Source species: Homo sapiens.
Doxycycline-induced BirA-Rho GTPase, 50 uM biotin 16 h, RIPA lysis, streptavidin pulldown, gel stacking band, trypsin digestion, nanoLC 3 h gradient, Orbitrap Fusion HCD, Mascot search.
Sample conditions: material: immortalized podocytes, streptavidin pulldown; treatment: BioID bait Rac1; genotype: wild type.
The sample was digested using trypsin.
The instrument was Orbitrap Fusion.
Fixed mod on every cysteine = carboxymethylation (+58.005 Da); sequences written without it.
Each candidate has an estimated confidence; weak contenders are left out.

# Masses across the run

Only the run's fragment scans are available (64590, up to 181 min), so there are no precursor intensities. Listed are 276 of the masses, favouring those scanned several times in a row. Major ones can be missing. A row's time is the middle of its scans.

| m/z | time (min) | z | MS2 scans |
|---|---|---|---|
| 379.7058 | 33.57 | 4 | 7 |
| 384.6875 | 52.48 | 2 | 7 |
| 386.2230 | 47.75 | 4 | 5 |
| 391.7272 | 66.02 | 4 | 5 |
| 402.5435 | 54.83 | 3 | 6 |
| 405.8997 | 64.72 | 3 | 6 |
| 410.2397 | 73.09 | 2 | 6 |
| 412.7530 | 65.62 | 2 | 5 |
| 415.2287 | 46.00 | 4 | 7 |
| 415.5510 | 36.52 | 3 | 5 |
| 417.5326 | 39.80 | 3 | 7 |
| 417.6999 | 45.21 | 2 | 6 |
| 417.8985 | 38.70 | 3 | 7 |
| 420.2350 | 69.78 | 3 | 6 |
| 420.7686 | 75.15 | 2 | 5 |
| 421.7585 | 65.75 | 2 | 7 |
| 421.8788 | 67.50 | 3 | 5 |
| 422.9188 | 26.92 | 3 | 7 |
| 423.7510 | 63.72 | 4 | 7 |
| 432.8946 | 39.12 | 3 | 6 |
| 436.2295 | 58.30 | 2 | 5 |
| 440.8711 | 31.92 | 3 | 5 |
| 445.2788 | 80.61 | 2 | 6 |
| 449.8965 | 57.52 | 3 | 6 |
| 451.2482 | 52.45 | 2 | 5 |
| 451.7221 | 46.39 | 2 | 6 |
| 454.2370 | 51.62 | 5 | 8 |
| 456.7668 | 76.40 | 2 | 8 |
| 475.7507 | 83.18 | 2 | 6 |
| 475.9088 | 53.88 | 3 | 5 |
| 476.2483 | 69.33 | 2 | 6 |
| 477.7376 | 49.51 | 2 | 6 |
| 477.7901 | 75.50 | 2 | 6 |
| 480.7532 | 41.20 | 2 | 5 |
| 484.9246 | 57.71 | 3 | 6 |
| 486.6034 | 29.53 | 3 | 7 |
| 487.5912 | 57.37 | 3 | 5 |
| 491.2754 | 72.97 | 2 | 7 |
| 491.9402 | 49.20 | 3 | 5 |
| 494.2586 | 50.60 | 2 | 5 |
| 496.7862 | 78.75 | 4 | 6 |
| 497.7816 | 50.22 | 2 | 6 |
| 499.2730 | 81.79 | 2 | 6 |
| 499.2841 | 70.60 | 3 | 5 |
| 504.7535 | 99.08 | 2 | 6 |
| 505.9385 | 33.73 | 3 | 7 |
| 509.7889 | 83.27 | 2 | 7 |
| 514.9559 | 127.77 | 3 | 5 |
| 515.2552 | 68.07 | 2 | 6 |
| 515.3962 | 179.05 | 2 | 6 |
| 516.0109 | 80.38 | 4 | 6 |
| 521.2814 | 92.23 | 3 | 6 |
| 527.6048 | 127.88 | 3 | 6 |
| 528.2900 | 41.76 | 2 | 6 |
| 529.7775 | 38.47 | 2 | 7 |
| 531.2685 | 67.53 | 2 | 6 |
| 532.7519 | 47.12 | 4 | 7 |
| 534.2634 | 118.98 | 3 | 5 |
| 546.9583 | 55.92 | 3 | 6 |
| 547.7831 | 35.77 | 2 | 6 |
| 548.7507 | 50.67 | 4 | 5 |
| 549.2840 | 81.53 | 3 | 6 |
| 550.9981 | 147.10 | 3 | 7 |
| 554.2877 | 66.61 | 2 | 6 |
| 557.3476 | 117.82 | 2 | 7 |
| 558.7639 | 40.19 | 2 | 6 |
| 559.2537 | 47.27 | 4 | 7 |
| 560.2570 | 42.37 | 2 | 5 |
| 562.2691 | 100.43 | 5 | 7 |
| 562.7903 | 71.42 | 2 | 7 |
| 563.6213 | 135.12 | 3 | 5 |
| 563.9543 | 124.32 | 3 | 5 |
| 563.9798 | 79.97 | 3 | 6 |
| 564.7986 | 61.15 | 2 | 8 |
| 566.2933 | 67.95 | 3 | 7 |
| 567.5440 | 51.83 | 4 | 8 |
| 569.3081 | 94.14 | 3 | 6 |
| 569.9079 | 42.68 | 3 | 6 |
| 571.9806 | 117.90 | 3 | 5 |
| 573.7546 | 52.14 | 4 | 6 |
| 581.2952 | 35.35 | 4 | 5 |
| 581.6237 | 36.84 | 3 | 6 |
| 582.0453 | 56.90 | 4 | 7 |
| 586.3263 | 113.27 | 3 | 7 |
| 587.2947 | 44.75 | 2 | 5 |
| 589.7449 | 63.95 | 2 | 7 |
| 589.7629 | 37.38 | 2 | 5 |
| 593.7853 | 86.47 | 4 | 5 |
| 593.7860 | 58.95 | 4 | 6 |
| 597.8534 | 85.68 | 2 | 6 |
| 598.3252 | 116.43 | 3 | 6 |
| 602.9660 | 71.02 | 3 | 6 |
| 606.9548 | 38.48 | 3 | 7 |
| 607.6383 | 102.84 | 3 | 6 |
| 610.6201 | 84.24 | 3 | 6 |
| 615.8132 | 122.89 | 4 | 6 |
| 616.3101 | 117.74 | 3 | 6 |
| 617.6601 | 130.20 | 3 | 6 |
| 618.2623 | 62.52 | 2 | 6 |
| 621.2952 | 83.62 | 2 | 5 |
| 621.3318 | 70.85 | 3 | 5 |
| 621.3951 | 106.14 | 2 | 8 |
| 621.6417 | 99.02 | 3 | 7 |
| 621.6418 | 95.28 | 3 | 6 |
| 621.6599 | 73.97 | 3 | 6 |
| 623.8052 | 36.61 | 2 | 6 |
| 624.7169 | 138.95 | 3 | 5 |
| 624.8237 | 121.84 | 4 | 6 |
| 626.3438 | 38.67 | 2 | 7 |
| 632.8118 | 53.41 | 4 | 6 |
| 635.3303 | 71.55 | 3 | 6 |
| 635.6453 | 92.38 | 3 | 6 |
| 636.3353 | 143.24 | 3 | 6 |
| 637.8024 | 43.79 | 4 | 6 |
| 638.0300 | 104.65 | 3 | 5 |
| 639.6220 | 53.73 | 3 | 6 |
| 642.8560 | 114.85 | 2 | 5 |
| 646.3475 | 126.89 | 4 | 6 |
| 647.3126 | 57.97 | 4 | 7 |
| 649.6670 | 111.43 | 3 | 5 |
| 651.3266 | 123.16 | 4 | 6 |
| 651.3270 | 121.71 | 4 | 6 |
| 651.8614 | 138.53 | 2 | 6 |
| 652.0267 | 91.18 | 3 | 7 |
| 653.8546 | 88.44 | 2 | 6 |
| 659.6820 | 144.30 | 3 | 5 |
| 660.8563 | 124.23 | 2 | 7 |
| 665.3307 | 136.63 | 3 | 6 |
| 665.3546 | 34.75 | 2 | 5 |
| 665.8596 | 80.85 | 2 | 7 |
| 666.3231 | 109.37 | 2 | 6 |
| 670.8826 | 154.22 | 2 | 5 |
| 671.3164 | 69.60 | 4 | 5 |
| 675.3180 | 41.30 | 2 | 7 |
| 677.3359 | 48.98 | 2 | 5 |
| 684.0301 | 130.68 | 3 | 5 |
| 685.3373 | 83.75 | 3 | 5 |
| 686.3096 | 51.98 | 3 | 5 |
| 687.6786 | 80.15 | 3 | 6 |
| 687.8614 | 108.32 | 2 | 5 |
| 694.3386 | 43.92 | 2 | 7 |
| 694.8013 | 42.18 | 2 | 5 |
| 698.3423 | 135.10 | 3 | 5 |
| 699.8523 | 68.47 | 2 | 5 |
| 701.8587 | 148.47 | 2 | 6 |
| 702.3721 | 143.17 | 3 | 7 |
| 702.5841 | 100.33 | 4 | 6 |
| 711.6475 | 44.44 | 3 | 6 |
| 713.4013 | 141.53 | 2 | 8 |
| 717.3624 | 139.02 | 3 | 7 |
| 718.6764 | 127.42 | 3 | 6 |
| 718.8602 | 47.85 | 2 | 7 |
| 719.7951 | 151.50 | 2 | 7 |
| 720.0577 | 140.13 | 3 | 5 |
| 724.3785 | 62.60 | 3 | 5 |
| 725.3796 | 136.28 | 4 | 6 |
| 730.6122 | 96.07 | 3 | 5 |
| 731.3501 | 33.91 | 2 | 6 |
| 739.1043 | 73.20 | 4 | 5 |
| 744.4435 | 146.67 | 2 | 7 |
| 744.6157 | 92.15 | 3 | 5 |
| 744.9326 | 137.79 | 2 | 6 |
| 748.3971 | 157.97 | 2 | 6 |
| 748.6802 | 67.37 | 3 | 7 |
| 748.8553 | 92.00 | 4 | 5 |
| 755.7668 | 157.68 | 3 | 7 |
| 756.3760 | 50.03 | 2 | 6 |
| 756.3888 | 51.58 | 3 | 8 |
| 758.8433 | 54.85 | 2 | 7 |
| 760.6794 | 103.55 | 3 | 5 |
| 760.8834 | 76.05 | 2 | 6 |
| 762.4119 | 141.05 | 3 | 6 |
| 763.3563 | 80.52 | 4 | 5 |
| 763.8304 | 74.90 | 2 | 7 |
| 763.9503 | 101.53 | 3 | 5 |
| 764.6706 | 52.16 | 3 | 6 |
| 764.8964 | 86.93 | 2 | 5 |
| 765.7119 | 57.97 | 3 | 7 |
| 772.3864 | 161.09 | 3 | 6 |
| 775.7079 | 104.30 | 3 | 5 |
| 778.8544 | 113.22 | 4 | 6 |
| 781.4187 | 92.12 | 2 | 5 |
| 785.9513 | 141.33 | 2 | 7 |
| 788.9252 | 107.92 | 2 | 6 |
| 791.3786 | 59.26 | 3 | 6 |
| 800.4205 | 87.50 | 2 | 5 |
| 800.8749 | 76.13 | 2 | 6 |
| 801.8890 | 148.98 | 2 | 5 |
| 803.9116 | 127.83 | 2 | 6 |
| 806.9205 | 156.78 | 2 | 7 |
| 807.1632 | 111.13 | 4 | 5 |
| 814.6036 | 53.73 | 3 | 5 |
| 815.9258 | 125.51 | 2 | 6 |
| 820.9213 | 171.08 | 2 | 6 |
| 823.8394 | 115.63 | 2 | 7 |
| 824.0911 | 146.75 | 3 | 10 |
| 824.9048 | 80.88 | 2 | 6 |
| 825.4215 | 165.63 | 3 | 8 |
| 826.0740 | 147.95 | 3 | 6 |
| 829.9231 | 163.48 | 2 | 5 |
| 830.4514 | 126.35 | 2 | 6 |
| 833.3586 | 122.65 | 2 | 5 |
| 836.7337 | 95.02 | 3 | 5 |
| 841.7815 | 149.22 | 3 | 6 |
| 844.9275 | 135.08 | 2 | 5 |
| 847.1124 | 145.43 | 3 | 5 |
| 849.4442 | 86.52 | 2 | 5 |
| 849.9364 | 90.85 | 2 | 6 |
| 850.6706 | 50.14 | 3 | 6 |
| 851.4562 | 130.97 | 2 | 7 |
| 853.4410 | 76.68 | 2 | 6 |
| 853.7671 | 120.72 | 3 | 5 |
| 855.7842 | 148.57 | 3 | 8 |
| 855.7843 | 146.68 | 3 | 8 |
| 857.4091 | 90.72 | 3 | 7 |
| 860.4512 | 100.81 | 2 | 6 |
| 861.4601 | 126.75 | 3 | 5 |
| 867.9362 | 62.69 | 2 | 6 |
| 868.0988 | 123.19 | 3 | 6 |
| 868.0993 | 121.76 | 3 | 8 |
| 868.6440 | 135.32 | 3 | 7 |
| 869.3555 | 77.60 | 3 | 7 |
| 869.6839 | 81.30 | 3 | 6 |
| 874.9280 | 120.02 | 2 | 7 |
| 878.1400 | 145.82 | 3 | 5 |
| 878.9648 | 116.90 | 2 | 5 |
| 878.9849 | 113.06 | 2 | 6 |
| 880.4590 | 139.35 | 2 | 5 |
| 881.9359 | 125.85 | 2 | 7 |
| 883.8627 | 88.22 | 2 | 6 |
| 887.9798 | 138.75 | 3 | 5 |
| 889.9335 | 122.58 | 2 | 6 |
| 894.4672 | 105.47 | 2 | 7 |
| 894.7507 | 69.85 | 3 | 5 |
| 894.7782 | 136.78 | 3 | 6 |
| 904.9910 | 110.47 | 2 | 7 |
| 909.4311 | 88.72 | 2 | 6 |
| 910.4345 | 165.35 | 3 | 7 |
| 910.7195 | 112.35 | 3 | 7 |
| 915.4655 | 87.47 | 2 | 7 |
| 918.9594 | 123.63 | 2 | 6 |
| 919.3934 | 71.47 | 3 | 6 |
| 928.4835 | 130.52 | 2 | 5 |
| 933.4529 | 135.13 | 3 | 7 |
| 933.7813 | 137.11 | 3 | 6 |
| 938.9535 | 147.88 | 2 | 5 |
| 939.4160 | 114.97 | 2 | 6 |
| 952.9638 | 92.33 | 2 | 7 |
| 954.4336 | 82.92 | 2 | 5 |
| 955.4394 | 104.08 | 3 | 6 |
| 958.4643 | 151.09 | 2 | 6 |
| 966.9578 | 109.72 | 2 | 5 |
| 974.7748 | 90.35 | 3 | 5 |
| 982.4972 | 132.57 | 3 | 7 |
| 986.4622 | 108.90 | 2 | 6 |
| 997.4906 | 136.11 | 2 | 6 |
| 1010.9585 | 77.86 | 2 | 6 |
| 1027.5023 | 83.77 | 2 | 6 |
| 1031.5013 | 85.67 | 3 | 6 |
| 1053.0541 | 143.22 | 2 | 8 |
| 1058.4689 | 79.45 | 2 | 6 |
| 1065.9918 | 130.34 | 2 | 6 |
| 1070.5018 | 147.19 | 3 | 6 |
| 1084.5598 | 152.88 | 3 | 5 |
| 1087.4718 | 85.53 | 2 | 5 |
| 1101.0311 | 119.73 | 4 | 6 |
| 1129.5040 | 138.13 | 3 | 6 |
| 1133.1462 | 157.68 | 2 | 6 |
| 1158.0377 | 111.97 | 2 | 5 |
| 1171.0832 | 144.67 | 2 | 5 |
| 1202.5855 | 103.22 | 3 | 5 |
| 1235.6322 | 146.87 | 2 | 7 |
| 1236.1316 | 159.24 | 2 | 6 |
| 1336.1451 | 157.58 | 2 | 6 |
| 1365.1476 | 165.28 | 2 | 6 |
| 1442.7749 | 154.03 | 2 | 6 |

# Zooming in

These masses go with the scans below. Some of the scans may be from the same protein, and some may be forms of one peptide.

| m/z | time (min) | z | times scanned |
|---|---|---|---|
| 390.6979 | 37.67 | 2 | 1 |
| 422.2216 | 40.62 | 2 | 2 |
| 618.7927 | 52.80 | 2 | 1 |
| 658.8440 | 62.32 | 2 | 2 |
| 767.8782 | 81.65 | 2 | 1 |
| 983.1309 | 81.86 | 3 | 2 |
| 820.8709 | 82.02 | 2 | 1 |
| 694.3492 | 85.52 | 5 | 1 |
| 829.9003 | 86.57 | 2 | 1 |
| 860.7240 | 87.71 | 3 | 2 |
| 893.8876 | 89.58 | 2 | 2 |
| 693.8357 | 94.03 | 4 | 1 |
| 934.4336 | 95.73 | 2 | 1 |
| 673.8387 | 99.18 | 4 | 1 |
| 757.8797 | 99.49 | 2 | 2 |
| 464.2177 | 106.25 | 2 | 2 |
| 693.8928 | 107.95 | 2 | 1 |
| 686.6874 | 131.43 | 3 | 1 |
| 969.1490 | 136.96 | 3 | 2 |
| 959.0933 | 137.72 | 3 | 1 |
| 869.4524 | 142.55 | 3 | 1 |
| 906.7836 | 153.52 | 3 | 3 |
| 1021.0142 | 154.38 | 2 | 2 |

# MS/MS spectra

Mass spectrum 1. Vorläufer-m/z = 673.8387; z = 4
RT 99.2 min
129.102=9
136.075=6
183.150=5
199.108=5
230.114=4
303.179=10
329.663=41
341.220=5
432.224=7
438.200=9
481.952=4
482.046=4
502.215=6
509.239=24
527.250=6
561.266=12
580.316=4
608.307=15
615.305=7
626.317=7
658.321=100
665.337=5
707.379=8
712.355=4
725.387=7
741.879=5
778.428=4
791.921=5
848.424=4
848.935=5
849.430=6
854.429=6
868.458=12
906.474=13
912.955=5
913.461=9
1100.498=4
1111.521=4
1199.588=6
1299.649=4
Peptide call: EPTQAVVEEQVLDKEEPLPEEQR, 99%
Source protein: Band 4.1-like protein 2 (EPB41L2, O43491)
Identified fragments: y2 at 303.179 | y3 at 432.224 | y4 at 561.266 | y5 at 658.321 | y5++ at 329.663 | y7 at 868.458 | y12++ at 741.879 | b5 at 527.250 | b6 at 626.317 | b7 at 725.387 | b8 at 854.429 | b10 at 1111.521 | b15++ at 848.424 | b16++ at 912.955 | b4-H2O at 438.200 | b5-H2O at 509.239 | b6-H2O at 608.307 | b7-H2O at 707.379 | a2 at 199.108 | int. TQ at 230.114 | int. QVL at 341.220 | int. DKEE at 502.215 | b16++ M+1 at 913.461

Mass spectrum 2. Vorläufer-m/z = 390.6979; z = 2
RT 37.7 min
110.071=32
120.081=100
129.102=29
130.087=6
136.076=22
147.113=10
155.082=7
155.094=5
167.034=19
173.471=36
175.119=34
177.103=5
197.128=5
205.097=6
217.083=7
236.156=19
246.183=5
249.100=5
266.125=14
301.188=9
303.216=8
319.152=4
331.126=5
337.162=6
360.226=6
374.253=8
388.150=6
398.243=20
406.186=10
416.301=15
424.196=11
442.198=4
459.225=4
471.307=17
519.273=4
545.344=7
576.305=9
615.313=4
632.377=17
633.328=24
Peptide call: FGSENVK, 99%
Source protein: Dedicator of cytokinesis protein 9 (DOCK9, Q9BZ29)
Identified fragments: y1 at 147.113 | y2 at 246.183 | y3 at 360.226 | y5 at 576.305 | y6 at 633.328 | b2 at 205.097 | y1-H2O at 129.102 | y1-NH3 at 130.087 | y6-H2O at 615.313 | a2 at 177.103 | int. SEN at 331.126 | int. GSEN at 388.150 | immonium F at 120.081
Looks chimeric with: HQASISELKR [z=3] - y1 at 175.119 | b2 at 266.125 | y2 at 303.216 | b3 at 337.162 | y3 at 416.301 | b4 at 424.196 | y4 at 545.344 | y5 at 632.377

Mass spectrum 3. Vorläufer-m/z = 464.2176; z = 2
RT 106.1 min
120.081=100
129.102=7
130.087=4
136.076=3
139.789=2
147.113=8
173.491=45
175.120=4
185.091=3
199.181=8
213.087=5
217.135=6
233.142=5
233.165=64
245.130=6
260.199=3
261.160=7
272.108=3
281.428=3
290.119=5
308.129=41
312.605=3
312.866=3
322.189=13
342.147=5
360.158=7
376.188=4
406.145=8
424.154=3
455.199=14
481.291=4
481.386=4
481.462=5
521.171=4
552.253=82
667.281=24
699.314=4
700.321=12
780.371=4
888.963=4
Peptide call: FIDPFCK, 99%
Source protein: Ribosomal RNA processing protein 1 homolog B (RRP1B, Q14684)
Identified fragments: y1 at 147.113 | y2 at 308.129 | y3 at 455.199 | y4 at 552.253 | y5 at 667.281 | y6 at 780.371 | b2 at 261.160 | b3 at 376.188 | y1-H2O at 129.102 | y1-NH3 at 130.087 | y2-H2O at 290.119 | a2 at 233.165 | int. DP at 213.087 | int. PF-CO at 217.135 | int. PF at 245.130 | int. DPF at 360.158 | int. PFC at 406.145 | int. DPFC at 521.171 | immonium F at 120.081

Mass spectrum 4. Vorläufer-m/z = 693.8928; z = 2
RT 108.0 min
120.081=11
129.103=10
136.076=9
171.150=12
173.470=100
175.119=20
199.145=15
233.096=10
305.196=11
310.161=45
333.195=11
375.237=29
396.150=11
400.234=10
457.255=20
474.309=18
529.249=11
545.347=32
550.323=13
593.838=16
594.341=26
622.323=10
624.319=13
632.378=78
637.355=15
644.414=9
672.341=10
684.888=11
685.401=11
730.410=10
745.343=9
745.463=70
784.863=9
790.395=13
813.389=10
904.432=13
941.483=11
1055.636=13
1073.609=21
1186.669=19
Peptide call: LSSK[+226.0776]LSAVSLR, 90%
Source protein: Sorting nexin-17 (SNX17, Q15036)
Identified fragments: y1 at 175.119 | y3 at 375.237 | y4 at 474.309 | y5 at 545.347 | y6 at 632.378 | y7 at 745.463 | y8++ at 550.323 | y9 at 1186.669 | y9++ at 593.838 | y10++ at 637.355 | b4-H2O at 624.319 | prec-H2O++ at 684.888 | int. SSK[+226.0776] at 529.249

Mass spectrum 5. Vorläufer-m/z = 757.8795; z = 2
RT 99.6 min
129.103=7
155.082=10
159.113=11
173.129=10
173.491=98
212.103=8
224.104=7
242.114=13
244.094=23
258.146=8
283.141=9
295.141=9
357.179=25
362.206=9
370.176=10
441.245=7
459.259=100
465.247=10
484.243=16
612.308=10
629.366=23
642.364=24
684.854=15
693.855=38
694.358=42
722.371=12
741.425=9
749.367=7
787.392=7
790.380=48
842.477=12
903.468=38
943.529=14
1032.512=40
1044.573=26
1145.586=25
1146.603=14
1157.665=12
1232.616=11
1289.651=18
Peptide call: AGPGSLELCGLPSQK, 99%
Source protein: Ribosomal RNA processing protein 1 homolog B (RRP1B, Q14684)
Identified fragments: y3 at 362.206 | y4 at 459.259 | y6 at 629.366 | y7 at 790.380 | y8 at 903.468 | y9 at 1032.512 | y10 at 1145.586 | y11 at 1232.616 | y12 at 1289.651 | y13++ at 693.855 | y14++ at 722.371 | b4 at 283.141 | b5 at 370.176 | b7 at 612.308 | y1-H2O at 129.103 | y2-NH3 at 258.146 | y4-H2O at 441.245 | y13-H2O++ at 684.854 | b6-H2O at 465.247 | prec-NH3++ at 749.367 | int. GP at 155.082 | int. GPG at 212.103 | int. PGS-H2O at 224.104 | int. PGS at 242.114 | int. PGSLE at 484.243 | y13++ M+1 at 694.358

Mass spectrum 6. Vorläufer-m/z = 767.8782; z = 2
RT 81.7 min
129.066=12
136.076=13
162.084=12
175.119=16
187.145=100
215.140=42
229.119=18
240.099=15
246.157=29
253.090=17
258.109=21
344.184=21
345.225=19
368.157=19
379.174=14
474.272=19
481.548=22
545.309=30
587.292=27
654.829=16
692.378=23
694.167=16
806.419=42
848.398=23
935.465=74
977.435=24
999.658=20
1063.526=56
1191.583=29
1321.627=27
Peptide call: TLEQQENFAEVAR, 99%
Source protein: Ankyrin-2 (ANK2, Q01484)
Identified fragments: y1 at 175.119 | y2 at 246.157 | y3 at 345.225 | y4 at 474.272 | y5 at 545.309 | y6 at 692.378 | y7 at 806.419 | y8 at 935.465 | y9 at 1063.526 | y10 at 1191.583 | b2 at 215.140 | b3 at 344.184 | y10-H2O++ at 587.292 | a2 at 187.145 | int. EV at 229.119 | int. EQ-H2O at 240.099 | int. EQ at 258.109

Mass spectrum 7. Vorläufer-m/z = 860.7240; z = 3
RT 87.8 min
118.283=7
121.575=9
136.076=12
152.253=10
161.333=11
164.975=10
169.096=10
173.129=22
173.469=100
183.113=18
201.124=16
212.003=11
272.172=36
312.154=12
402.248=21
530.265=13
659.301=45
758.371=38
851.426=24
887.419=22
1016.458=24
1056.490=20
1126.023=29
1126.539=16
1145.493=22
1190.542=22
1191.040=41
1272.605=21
Peptide call: VTEGTIREEQEYEEEVEEEPR, 99%
Source protein: Band 4.1-like protein 2 (EPB41L2, O43491)
Identified fragments: y2 at 272.172 | y4 at 530.265 | y5 at 659.301 | y6 at 758.371 | y7 at 887.419 | y8 at 1016.458 | y9 at 1145.493 | y18++ at 1126.023 | y19++ at 1190.542 | b2 at 201.124 | b11 at 1272.605 | b2-H2O at 183.113 | b3-H2O at 312.154 | b10-NH3 at 1126.539 | a2 at 173.129 | immonium Y at 136.076 | y19++ M+1 at 1191.040

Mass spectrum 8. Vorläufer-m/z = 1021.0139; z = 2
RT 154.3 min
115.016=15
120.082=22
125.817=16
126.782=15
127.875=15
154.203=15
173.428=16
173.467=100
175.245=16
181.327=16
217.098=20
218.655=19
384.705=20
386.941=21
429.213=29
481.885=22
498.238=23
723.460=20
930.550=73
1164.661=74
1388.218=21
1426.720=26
Peptide call: [-17.0265]-QGIFSVTCPHPDIFLVAR, 60%
Source protein: Dedicator of cytokinesis protein 9 (DOCK9, Q9BZ29), if the peptide is right
Identified fragments: y8 at 930.550 | y10 at 1164.661 | y12 at 1426.720 | b4 at 429.213 | b5-H2O at 498.238 | immonium F at 120.082

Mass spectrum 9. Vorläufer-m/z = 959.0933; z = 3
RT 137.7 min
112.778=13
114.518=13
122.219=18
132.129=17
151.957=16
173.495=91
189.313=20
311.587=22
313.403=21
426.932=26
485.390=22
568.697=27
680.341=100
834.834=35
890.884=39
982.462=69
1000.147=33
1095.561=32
Peptide call: FLENFCHSLQCDNLLSSQPFSSSR, 60%
Source protein: Sex comb on midleg-like protein 2 (SCML2, Q9UQR0), if the peptide is right
Identified fragments: y6 at 680.341 | y9 at 982.462 | y10 at 1095.561 | b14++ at 890.884

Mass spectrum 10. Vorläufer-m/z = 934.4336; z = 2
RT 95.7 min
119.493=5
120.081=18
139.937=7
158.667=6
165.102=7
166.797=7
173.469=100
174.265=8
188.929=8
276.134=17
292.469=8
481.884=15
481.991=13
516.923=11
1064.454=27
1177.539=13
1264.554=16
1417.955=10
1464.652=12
Peptide call: FQQSLSIINNCANSDR, 90%
Source protein: Dedicator of cytokinesis protein 9 (DOCK9, Q9BZ29)
Identified fragments: y9 at 1064.454 | y10 at 1177.539 | y11 at 1264.554 | y13 at 1464.652 | b2 at 276.134 | immonium F at 120.081

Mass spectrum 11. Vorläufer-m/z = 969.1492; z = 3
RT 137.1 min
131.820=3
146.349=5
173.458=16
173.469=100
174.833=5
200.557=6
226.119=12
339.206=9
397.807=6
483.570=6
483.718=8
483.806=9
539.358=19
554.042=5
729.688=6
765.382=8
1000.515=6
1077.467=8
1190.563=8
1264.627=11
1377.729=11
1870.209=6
Peptide call: VNGEVSHVDIDVLPQIICCSEPPVVK, 60%
Source protein: Band 4.1-like protein 2 (EPB41L2, O43491), if the peptide is right
Identified fragments: y5 at 539.358 | y9 at 1077.467 | y10 at 1190.563 | b12 at 1264.627

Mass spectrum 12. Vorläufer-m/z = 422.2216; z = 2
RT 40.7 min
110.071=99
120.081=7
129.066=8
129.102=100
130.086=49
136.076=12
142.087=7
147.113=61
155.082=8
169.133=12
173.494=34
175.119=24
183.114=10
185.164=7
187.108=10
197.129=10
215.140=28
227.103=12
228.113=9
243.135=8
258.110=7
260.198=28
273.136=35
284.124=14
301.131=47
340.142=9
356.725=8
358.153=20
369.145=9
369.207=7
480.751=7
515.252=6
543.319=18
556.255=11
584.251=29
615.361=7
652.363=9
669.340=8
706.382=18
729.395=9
Peptide call: HYGPEIK, 98%
Source protein: Dedicator of cytokinesis protein 9 (DOCK9, Q9BZ29)
Identified fragments: y1 at 147.113 | y2 at 260.198 | y5 at 543.319 | y6 at 706.382 | b2 at 301.131 | b3 at 358.153 | b5 at 584.251 | y1-H2O at 129.102 | y1-NH3 at 130.086 | b3-H2O at 340.142 | a2 at 273.136 | a5 at 556.255 | int. GP at 155.082 | int. EI-CO at 215.140 | int. PE at 227.103 | int. EI at 243.135 | int. GPE at 284.124 | immonium H at 110.071 | immonium Y at 136.076

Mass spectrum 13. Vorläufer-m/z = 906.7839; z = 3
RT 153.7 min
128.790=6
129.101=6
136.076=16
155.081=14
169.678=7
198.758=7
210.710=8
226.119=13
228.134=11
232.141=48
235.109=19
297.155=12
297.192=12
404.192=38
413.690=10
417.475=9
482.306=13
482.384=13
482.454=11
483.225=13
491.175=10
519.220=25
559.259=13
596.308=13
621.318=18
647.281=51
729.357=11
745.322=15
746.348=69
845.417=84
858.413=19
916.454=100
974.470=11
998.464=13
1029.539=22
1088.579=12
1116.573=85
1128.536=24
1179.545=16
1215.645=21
Peptide call: DFPGAAGEISAYGPGLVSIAVVQDGDGR, 99%
Source protein: Band 4.1-like protein 2 (EPB41L2, O43491)
Identified fragments: y2 at 232.141 | y4 at 404.192 | y5 at 519.220 | y6 at 647.281 | y7 at 746.348 | y8 at 845.417 | y9 at 916.454 | y10 at 1029.539 | y11 at 1116.573 | y12 at 1215.645 | b6 at 559.259 | b8 at 745.322 | b9 at 858.413 | b12 at 1179.545 | b11-H2O at 998.464 | a2 at 235.109 | int. PG at 155.081 | int. PGA at 226.119 | int. VQ at 228.134 | int. PGAAGE at 483.225 | immonium Y at 136.076

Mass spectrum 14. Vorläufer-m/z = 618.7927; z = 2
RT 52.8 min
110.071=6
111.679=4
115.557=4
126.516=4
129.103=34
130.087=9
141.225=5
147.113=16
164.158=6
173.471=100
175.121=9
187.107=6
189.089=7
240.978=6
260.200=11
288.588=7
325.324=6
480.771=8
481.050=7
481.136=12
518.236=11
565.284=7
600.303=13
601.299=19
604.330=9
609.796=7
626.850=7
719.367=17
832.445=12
Peptide call: CDKLDQSEIK, 99%
Source protein: Dedicator of cytokinesis protein 9 (DOCK9, Q9BZ29)
Identified fragments: y1 at 147.113 | y2 at 260.200 | y5 at 604.330 | y6 at 719.367 | y7 at 832.445 | y8++ at 480.771 | b4 at 518.236 | y1-H2O at 129.103 | y1-NH3 at 130.087 | prec-H2O++ at 609.796

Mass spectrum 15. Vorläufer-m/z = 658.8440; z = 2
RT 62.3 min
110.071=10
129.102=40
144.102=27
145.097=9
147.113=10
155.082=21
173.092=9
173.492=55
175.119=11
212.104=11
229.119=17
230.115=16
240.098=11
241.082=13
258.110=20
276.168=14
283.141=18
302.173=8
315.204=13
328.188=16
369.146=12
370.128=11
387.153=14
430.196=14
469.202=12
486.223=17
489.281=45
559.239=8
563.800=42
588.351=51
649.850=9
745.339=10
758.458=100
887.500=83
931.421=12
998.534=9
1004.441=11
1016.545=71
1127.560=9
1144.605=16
Peptide call: ATQEEVAVNVTR, 99%
Source protein: Dedicator of cytokinesis protein 9 (DOCK9, Q9BZ29)
Identified fragments: y1 at 175.119 | y2 at 276.168 | y4 at 489.281 | y5 at 588.351 | y7 at 758.458 | y8 at 887.500 | y9 at 1016.545 | y10 at 1144.605 | b2 at 173.092 | b4 at 430.196 | b5 at 559.239 | y9-H2O at 998.534 | y10-H2O++ at 563.800 | b2-H2O at 155.082 | b3-H2O at 283.141 | a2 at 145.097 | prec-H2O++ at 649.850 | int. TQ-H2O at 212.104 | int. EV at 229.119 | int. TQ at 230.115 | int. QE-H2O at 240.098 | int. QE at 258.110 | int. QEE-H2O at 369.146 | int. QEE at 387.153 | int. QEEV at 486.223

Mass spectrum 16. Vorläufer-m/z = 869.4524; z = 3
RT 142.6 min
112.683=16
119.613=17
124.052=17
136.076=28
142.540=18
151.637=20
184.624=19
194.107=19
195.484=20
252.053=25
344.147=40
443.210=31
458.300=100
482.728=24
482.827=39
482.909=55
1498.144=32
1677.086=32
Peptide call: DVEVLEGKPIYVDCFGNLVPLTK, 60%
Source protein: Ankyrin-2 (ANK2, Q01484), if the peptide is right
Identified fragments: y4 at 458.300 | b3 at 344.147 | b4 at 443.210 | immonium Y at 136.076

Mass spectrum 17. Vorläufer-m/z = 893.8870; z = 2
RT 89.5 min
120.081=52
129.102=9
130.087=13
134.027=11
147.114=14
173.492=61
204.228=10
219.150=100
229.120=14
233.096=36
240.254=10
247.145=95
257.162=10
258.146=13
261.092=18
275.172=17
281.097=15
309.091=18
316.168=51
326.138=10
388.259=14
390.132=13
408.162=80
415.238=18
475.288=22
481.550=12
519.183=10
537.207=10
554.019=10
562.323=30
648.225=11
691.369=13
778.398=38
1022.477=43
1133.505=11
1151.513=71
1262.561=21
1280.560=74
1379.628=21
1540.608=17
Peptide call: VFCVEEEDSESSLQK, 99%
Source protein: Ribosomal RNA processing protein 1 homolog B (RRP1B, Q14684)
Identified fragments: y1 at 147.114 | y2 at 275.172 | y3 at 388.259 | y4 at 475.288 | y5 at 562.323 | y6 at 691.369 | y7 at 778.398 | y9 at 1022.477 | y10 at 1151.513 | y11 at 1280.560 | y12 at 1379.628 | b2 at 247.145 | b3 at 408.162 | y1-H2O at 129.102 | y1-NH3 at 130.087 | y2-H2O at 257.162 | y2-NH3 at 258.146 | y10-H2O at 1133.505 | y11-H2O at 1262.561 | a2 at 219.150 | int. VE at 229.120 | int. CV-CO at 233.096 | int. CV at 261.092 | int. FC-CO at 281.097 | int. FC at 309.091 | int. CVE at 390.132 | int. CVEE at 519.183 | int. FCVE at 537.207 | immonium F at 120.081

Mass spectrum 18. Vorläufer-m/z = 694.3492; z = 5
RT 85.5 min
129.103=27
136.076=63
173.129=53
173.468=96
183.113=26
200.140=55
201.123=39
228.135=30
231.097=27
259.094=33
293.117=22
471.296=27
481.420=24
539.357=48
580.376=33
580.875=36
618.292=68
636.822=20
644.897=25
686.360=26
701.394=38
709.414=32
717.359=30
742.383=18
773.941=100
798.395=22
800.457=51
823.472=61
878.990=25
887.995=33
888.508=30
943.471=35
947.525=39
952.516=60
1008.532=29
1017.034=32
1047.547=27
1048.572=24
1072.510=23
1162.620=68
Peptide call: VTEGTIREEQEYEEEVEEEPRPAAKPPVVK, 90%
Source protein: a variant or close relative of Band 4.1-like protein 2 (EPB41L2, O43491)
Identified fragments: y3++ at 173.129 | y5 at 539.357 | y11++ at 580.376 | y12++ at 644.897 | y13++ at 709.414 | y14++ at 773.941 | y15++ at 823.472 | y16++ at 887.995 | y17++ at 952.516 | y18++ at 1017.034 | b2 at 201.123 | b11++ at 636.822 | y1-H2O at 129.103 | y16-H2O++ at 878.990 | y18-NH3++ at 1008.532 | b2-H2O at 183.113 | int. AK at 200.140 | int. TE at 231.097 | int. EE at 259.094 | int. EY at 293.117 | immonium Y at 136.076 | y11++ M+1 at 580.875

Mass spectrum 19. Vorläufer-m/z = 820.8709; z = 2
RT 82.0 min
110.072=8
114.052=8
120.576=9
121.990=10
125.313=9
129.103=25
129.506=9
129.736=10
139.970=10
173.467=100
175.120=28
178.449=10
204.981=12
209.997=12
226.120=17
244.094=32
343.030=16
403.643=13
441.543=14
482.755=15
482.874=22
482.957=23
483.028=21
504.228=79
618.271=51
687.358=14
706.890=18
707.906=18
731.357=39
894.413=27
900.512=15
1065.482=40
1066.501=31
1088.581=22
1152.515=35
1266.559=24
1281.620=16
Peptide call: SSSLNSGNYLNPACR, 99%
Source protein: Sex comb on midleg-like protein 2 (SCML2, Q9UQR0)
Identified fragments: y1 at 175.120 | y4 at 504.228 | y5 at 618.271 | y6 at 731.357 | y7 at 894.413 | y9 at 1065.482 | y10 at 1152.515 | y11 at 1266.559 | b3-H2O at 244.094

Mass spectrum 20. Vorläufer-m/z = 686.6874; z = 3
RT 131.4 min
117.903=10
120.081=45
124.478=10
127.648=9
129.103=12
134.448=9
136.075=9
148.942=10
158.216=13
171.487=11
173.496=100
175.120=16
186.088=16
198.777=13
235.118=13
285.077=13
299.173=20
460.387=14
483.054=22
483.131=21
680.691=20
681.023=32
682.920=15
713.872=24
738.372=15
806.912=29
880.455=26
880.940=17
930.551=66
Peptide call: QGIFSVTCPHPDIFLVAR, 90%
Source protein: Dedicator of cytokinesis protein 9 (DOCK9, Q9BZ29)
Identified fragments: y1 at 175.120 | y8 at 930.551 | y12++ at 713.872 | y14++ at 806.912 | y15++ at 880.455 | b2 at 186.088 | b3 at 299.173 | prec-H2O+++ at 680.691 | prec-NH3+++ at 681.023 | immonium F at 120.081

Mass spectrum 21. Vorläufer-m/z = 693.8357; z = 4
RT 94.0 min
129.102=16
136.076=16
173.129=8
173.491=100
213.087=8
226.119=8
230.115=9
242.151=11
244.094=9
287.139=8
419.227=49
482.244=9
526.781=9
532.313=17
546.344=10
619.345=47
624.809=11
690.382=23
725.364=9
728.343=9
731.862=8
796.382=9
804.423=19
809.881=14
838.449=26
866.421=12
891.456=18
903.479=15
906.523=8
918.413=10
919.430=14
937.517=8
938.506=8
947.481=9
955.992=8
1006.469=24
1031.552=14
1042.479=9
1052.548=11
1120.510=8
Peptide call: LPVHVYEVDEEVDKDEDAASLGSQK, 99%
Source protein: Dedicator of cytokinesis protein 9 (DOCK9, Q9BZ29)
Identified fragments: y4 at 419.227 | y5 at 532.313 | y6 at 619.345 | y7 at 690.382 | y11 at 1120.510 | y12++ at 624.809 | y14++ at 731.862 | y15++ at 796.382 | y17++ at 918.413 | b5 at 546.344 | b7 at 838.449 | b8 at 937.517 | b9 at 1052.548 | b9++ at 526.781 | b17++ at 1006.469 | y1-H2O at 129.102 | int. AAS at 230.115 | int. PVHVYE at 725.364 | immonium Y at 136.076

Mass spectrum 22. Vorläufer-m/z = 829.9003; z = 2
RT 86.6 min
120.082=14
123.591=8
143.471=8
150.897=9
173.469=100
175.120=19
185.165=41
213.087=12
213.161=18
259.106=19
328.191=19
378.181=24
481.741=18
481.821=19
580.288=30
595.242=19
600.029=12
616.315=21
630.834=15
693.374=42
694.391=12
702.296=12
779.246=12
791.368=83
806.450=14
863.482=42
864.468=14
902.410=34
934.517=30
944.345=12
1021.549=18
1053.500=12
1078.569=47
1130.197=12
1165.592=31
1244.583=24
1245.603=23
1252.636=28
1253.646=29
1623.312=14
Peptide call: LVDSPDIQPVGTCEK, 90%
Source protein: Sex comb on midleg-like protein 2 (SCML2, Q9UQR0)
Identified fragments: y5 at 595.242 | y7 at 791.368 | y11 at 1244.583 | b2 at 213.161 | b3 at 328.191 | y8-NH3 at 902.410 | a2 at 185.165

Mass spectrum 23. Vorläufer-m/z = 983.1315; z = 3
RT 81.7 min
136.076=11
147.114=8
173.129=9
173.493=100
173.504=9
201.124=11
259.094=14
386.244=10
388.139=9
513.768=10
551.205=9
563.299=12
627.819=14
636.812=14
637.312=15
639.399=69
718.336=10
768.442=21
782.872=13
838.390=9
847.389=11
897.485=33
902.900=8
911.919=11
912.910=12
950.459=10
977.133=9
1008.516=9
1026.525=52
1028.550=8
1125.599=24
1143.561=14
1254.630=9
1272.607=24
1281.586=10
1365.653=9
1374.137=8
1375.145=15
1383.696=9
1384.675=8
Compared with scan 7, the neutral mass is about 367.22 Da heavier. The peaks in common include that scan's b2 and b11. Shifted by that mass: scan 7's y2 to 639.399 (y6 here), y4 to 897.485 (y8 here), y5 to 1026.525 (y9 here), y6 to 1125.599 (y10 here), y7 to 1254.630 (y11 here).
Peptide call: VTEGTIREEQEYEEEVEEEPRPAAK, 99%
Source protein: Band 4.1-like protein 2 (EPB41L2, O43491)
Identified fragments: y1 at 147.114 | y4 at 386.244 | y6 at 639.399 | y7 at 768.442 | y8 at 897.485 | y9 at 1026.525 | y9++ at 513.768 | y10 at 1125.599 | y10++ at 563.299 | y11 at 1254.630 | y11++ at 627.819 | y12 at 1383.696 | y14++ at 838.390 | y15++ at 902.900 | y23++ at 1374.137 | b2 at 201.124 | b10 at 1143.561 | b11 at 1272.607 | b11++ at 636.812 | b12++ at 718.336 | b13++ at 782.872 | b14++ at 847.389 | b15++ at 911.919 | b21++ at 1281.586 | y9-H2O at 1008.516 | y12-H2O at 1365.653 | a2 at 173.129 | prec-H2O+++ at 977.133 | int. EE at 259.094 | int. EEE at 388.139 | int. EYEE at 551.205 | immonium Y at 136.076 | b11++ M+1 at 637.312

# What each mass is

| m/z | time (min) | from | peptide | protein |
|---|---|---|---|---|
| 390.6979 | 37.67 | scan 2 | FGSENVK | DOCK9 |
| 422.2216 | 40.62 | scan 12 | HYGPEIK | DOCK9 |
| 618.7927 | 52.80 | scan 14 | CDKLDQSEIK | DOCK9 |
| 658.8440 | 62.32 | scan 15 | ATQEEVAVNVTR | DOCK9 |
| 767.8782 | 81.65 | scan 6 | TLEQQENFAEVAR | ANK2 |
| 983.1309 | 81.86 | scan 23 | VTEGTIREEQEYEEEVEEEPRPAAK | EPB41L2 |
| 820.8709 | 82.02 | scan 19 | SSSLNSGNYLNPACR | SCML2 |
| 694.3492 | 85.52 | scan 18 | VTEGTIREEQEYEEEVEEEPRPAAKPPVVK | a variant or close relative of EPB41L2 |
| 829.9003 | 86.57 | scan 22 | LVDSPDIQPVGTCEK | SCML2 |
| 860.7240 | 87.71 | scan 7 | VTEGTIREEQEYEEEVEEEPR | EPB41L2 |
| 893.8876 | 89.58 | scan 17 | VFCVEEEDSESSLQK | RRP1B |
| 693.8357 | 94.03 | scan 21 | LPVHVYEVDEEVDKDEDAASLGSQK | DOCK9 |
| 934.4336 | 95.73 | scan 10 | FQQSLSIINNCANSDR | DOCK9 |
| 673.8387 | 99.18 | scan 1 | EPTQAVVEEQVLDKEEPLPEEQR | EPB41L2 |
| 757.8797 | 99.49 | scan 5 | AGPGSLELCGLPSQK | RRP1B |
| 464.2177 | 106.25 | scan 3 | FIDPFCK | RRP1B |
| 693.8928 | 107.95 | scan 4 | LSSK[+226.0776]LSAVSLR | SNX17 |
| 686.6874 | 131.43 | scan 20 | QGIFSVTCPHPDIFLVAR | DOCK9 |
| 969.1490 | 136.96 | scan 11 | VNGEVSHVDIDVLPQIICCSEPPVVK (uncertain) | EPB41L2, if the peptide is right |
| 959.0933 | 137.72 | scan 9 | FLENFCHSLQCDNLLSSQPFSSSR (uncertain) | SCML2, if the peptide is right |
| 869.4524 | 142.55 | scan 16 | DVEVLEGKPIYVDCFGNLVPLTK (uncertain) | ANK2, if the peptide is right |
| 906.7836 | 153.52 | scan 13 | DFPGAAGEISAYGPGLVSIAVVQDGDGR | EPB41L2 |
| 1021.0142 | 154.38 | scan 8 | [-17.0265]-QGIFSVTCPHPDIFLVAR (uncertain) | DOCK9, if the peptide is right |

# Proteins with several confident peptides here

- Scans 1, 7, 13, 18 and 23: 5 peptides of Band 4.1-like protein 2 (EPB41L2, O43491) or of its close relatives. Scan 11 may belong here too.
- Scans 2, 10, 12, 14, 15, 20 and 21: 7 peptides of Dedicator of cytokinesis protein 9 (DOCK9, Q9BZ29). These scans cover residues 148-172, 461-478, 796-802, 882-893, 1292-1301, 1543-1558 and 1840-1846 of its 2069 residues. Scan 8 may belong here too.
- Scans 3, 5 and 17: 3 peptides of Ribosomal RNA processing protein 1 homolog B (RRP1B, Q14684). These scans cover residues 192-198, 384-398 and 575-589 of its 758 residues.
- Scans 19 and 22: 2 peptides of Sex comb on midleg-like protein 2 (SCML2, Q9UQR0). These scans cover residues 109-123 and 546-560 of its 700 residues. Scan 9 may belong here too.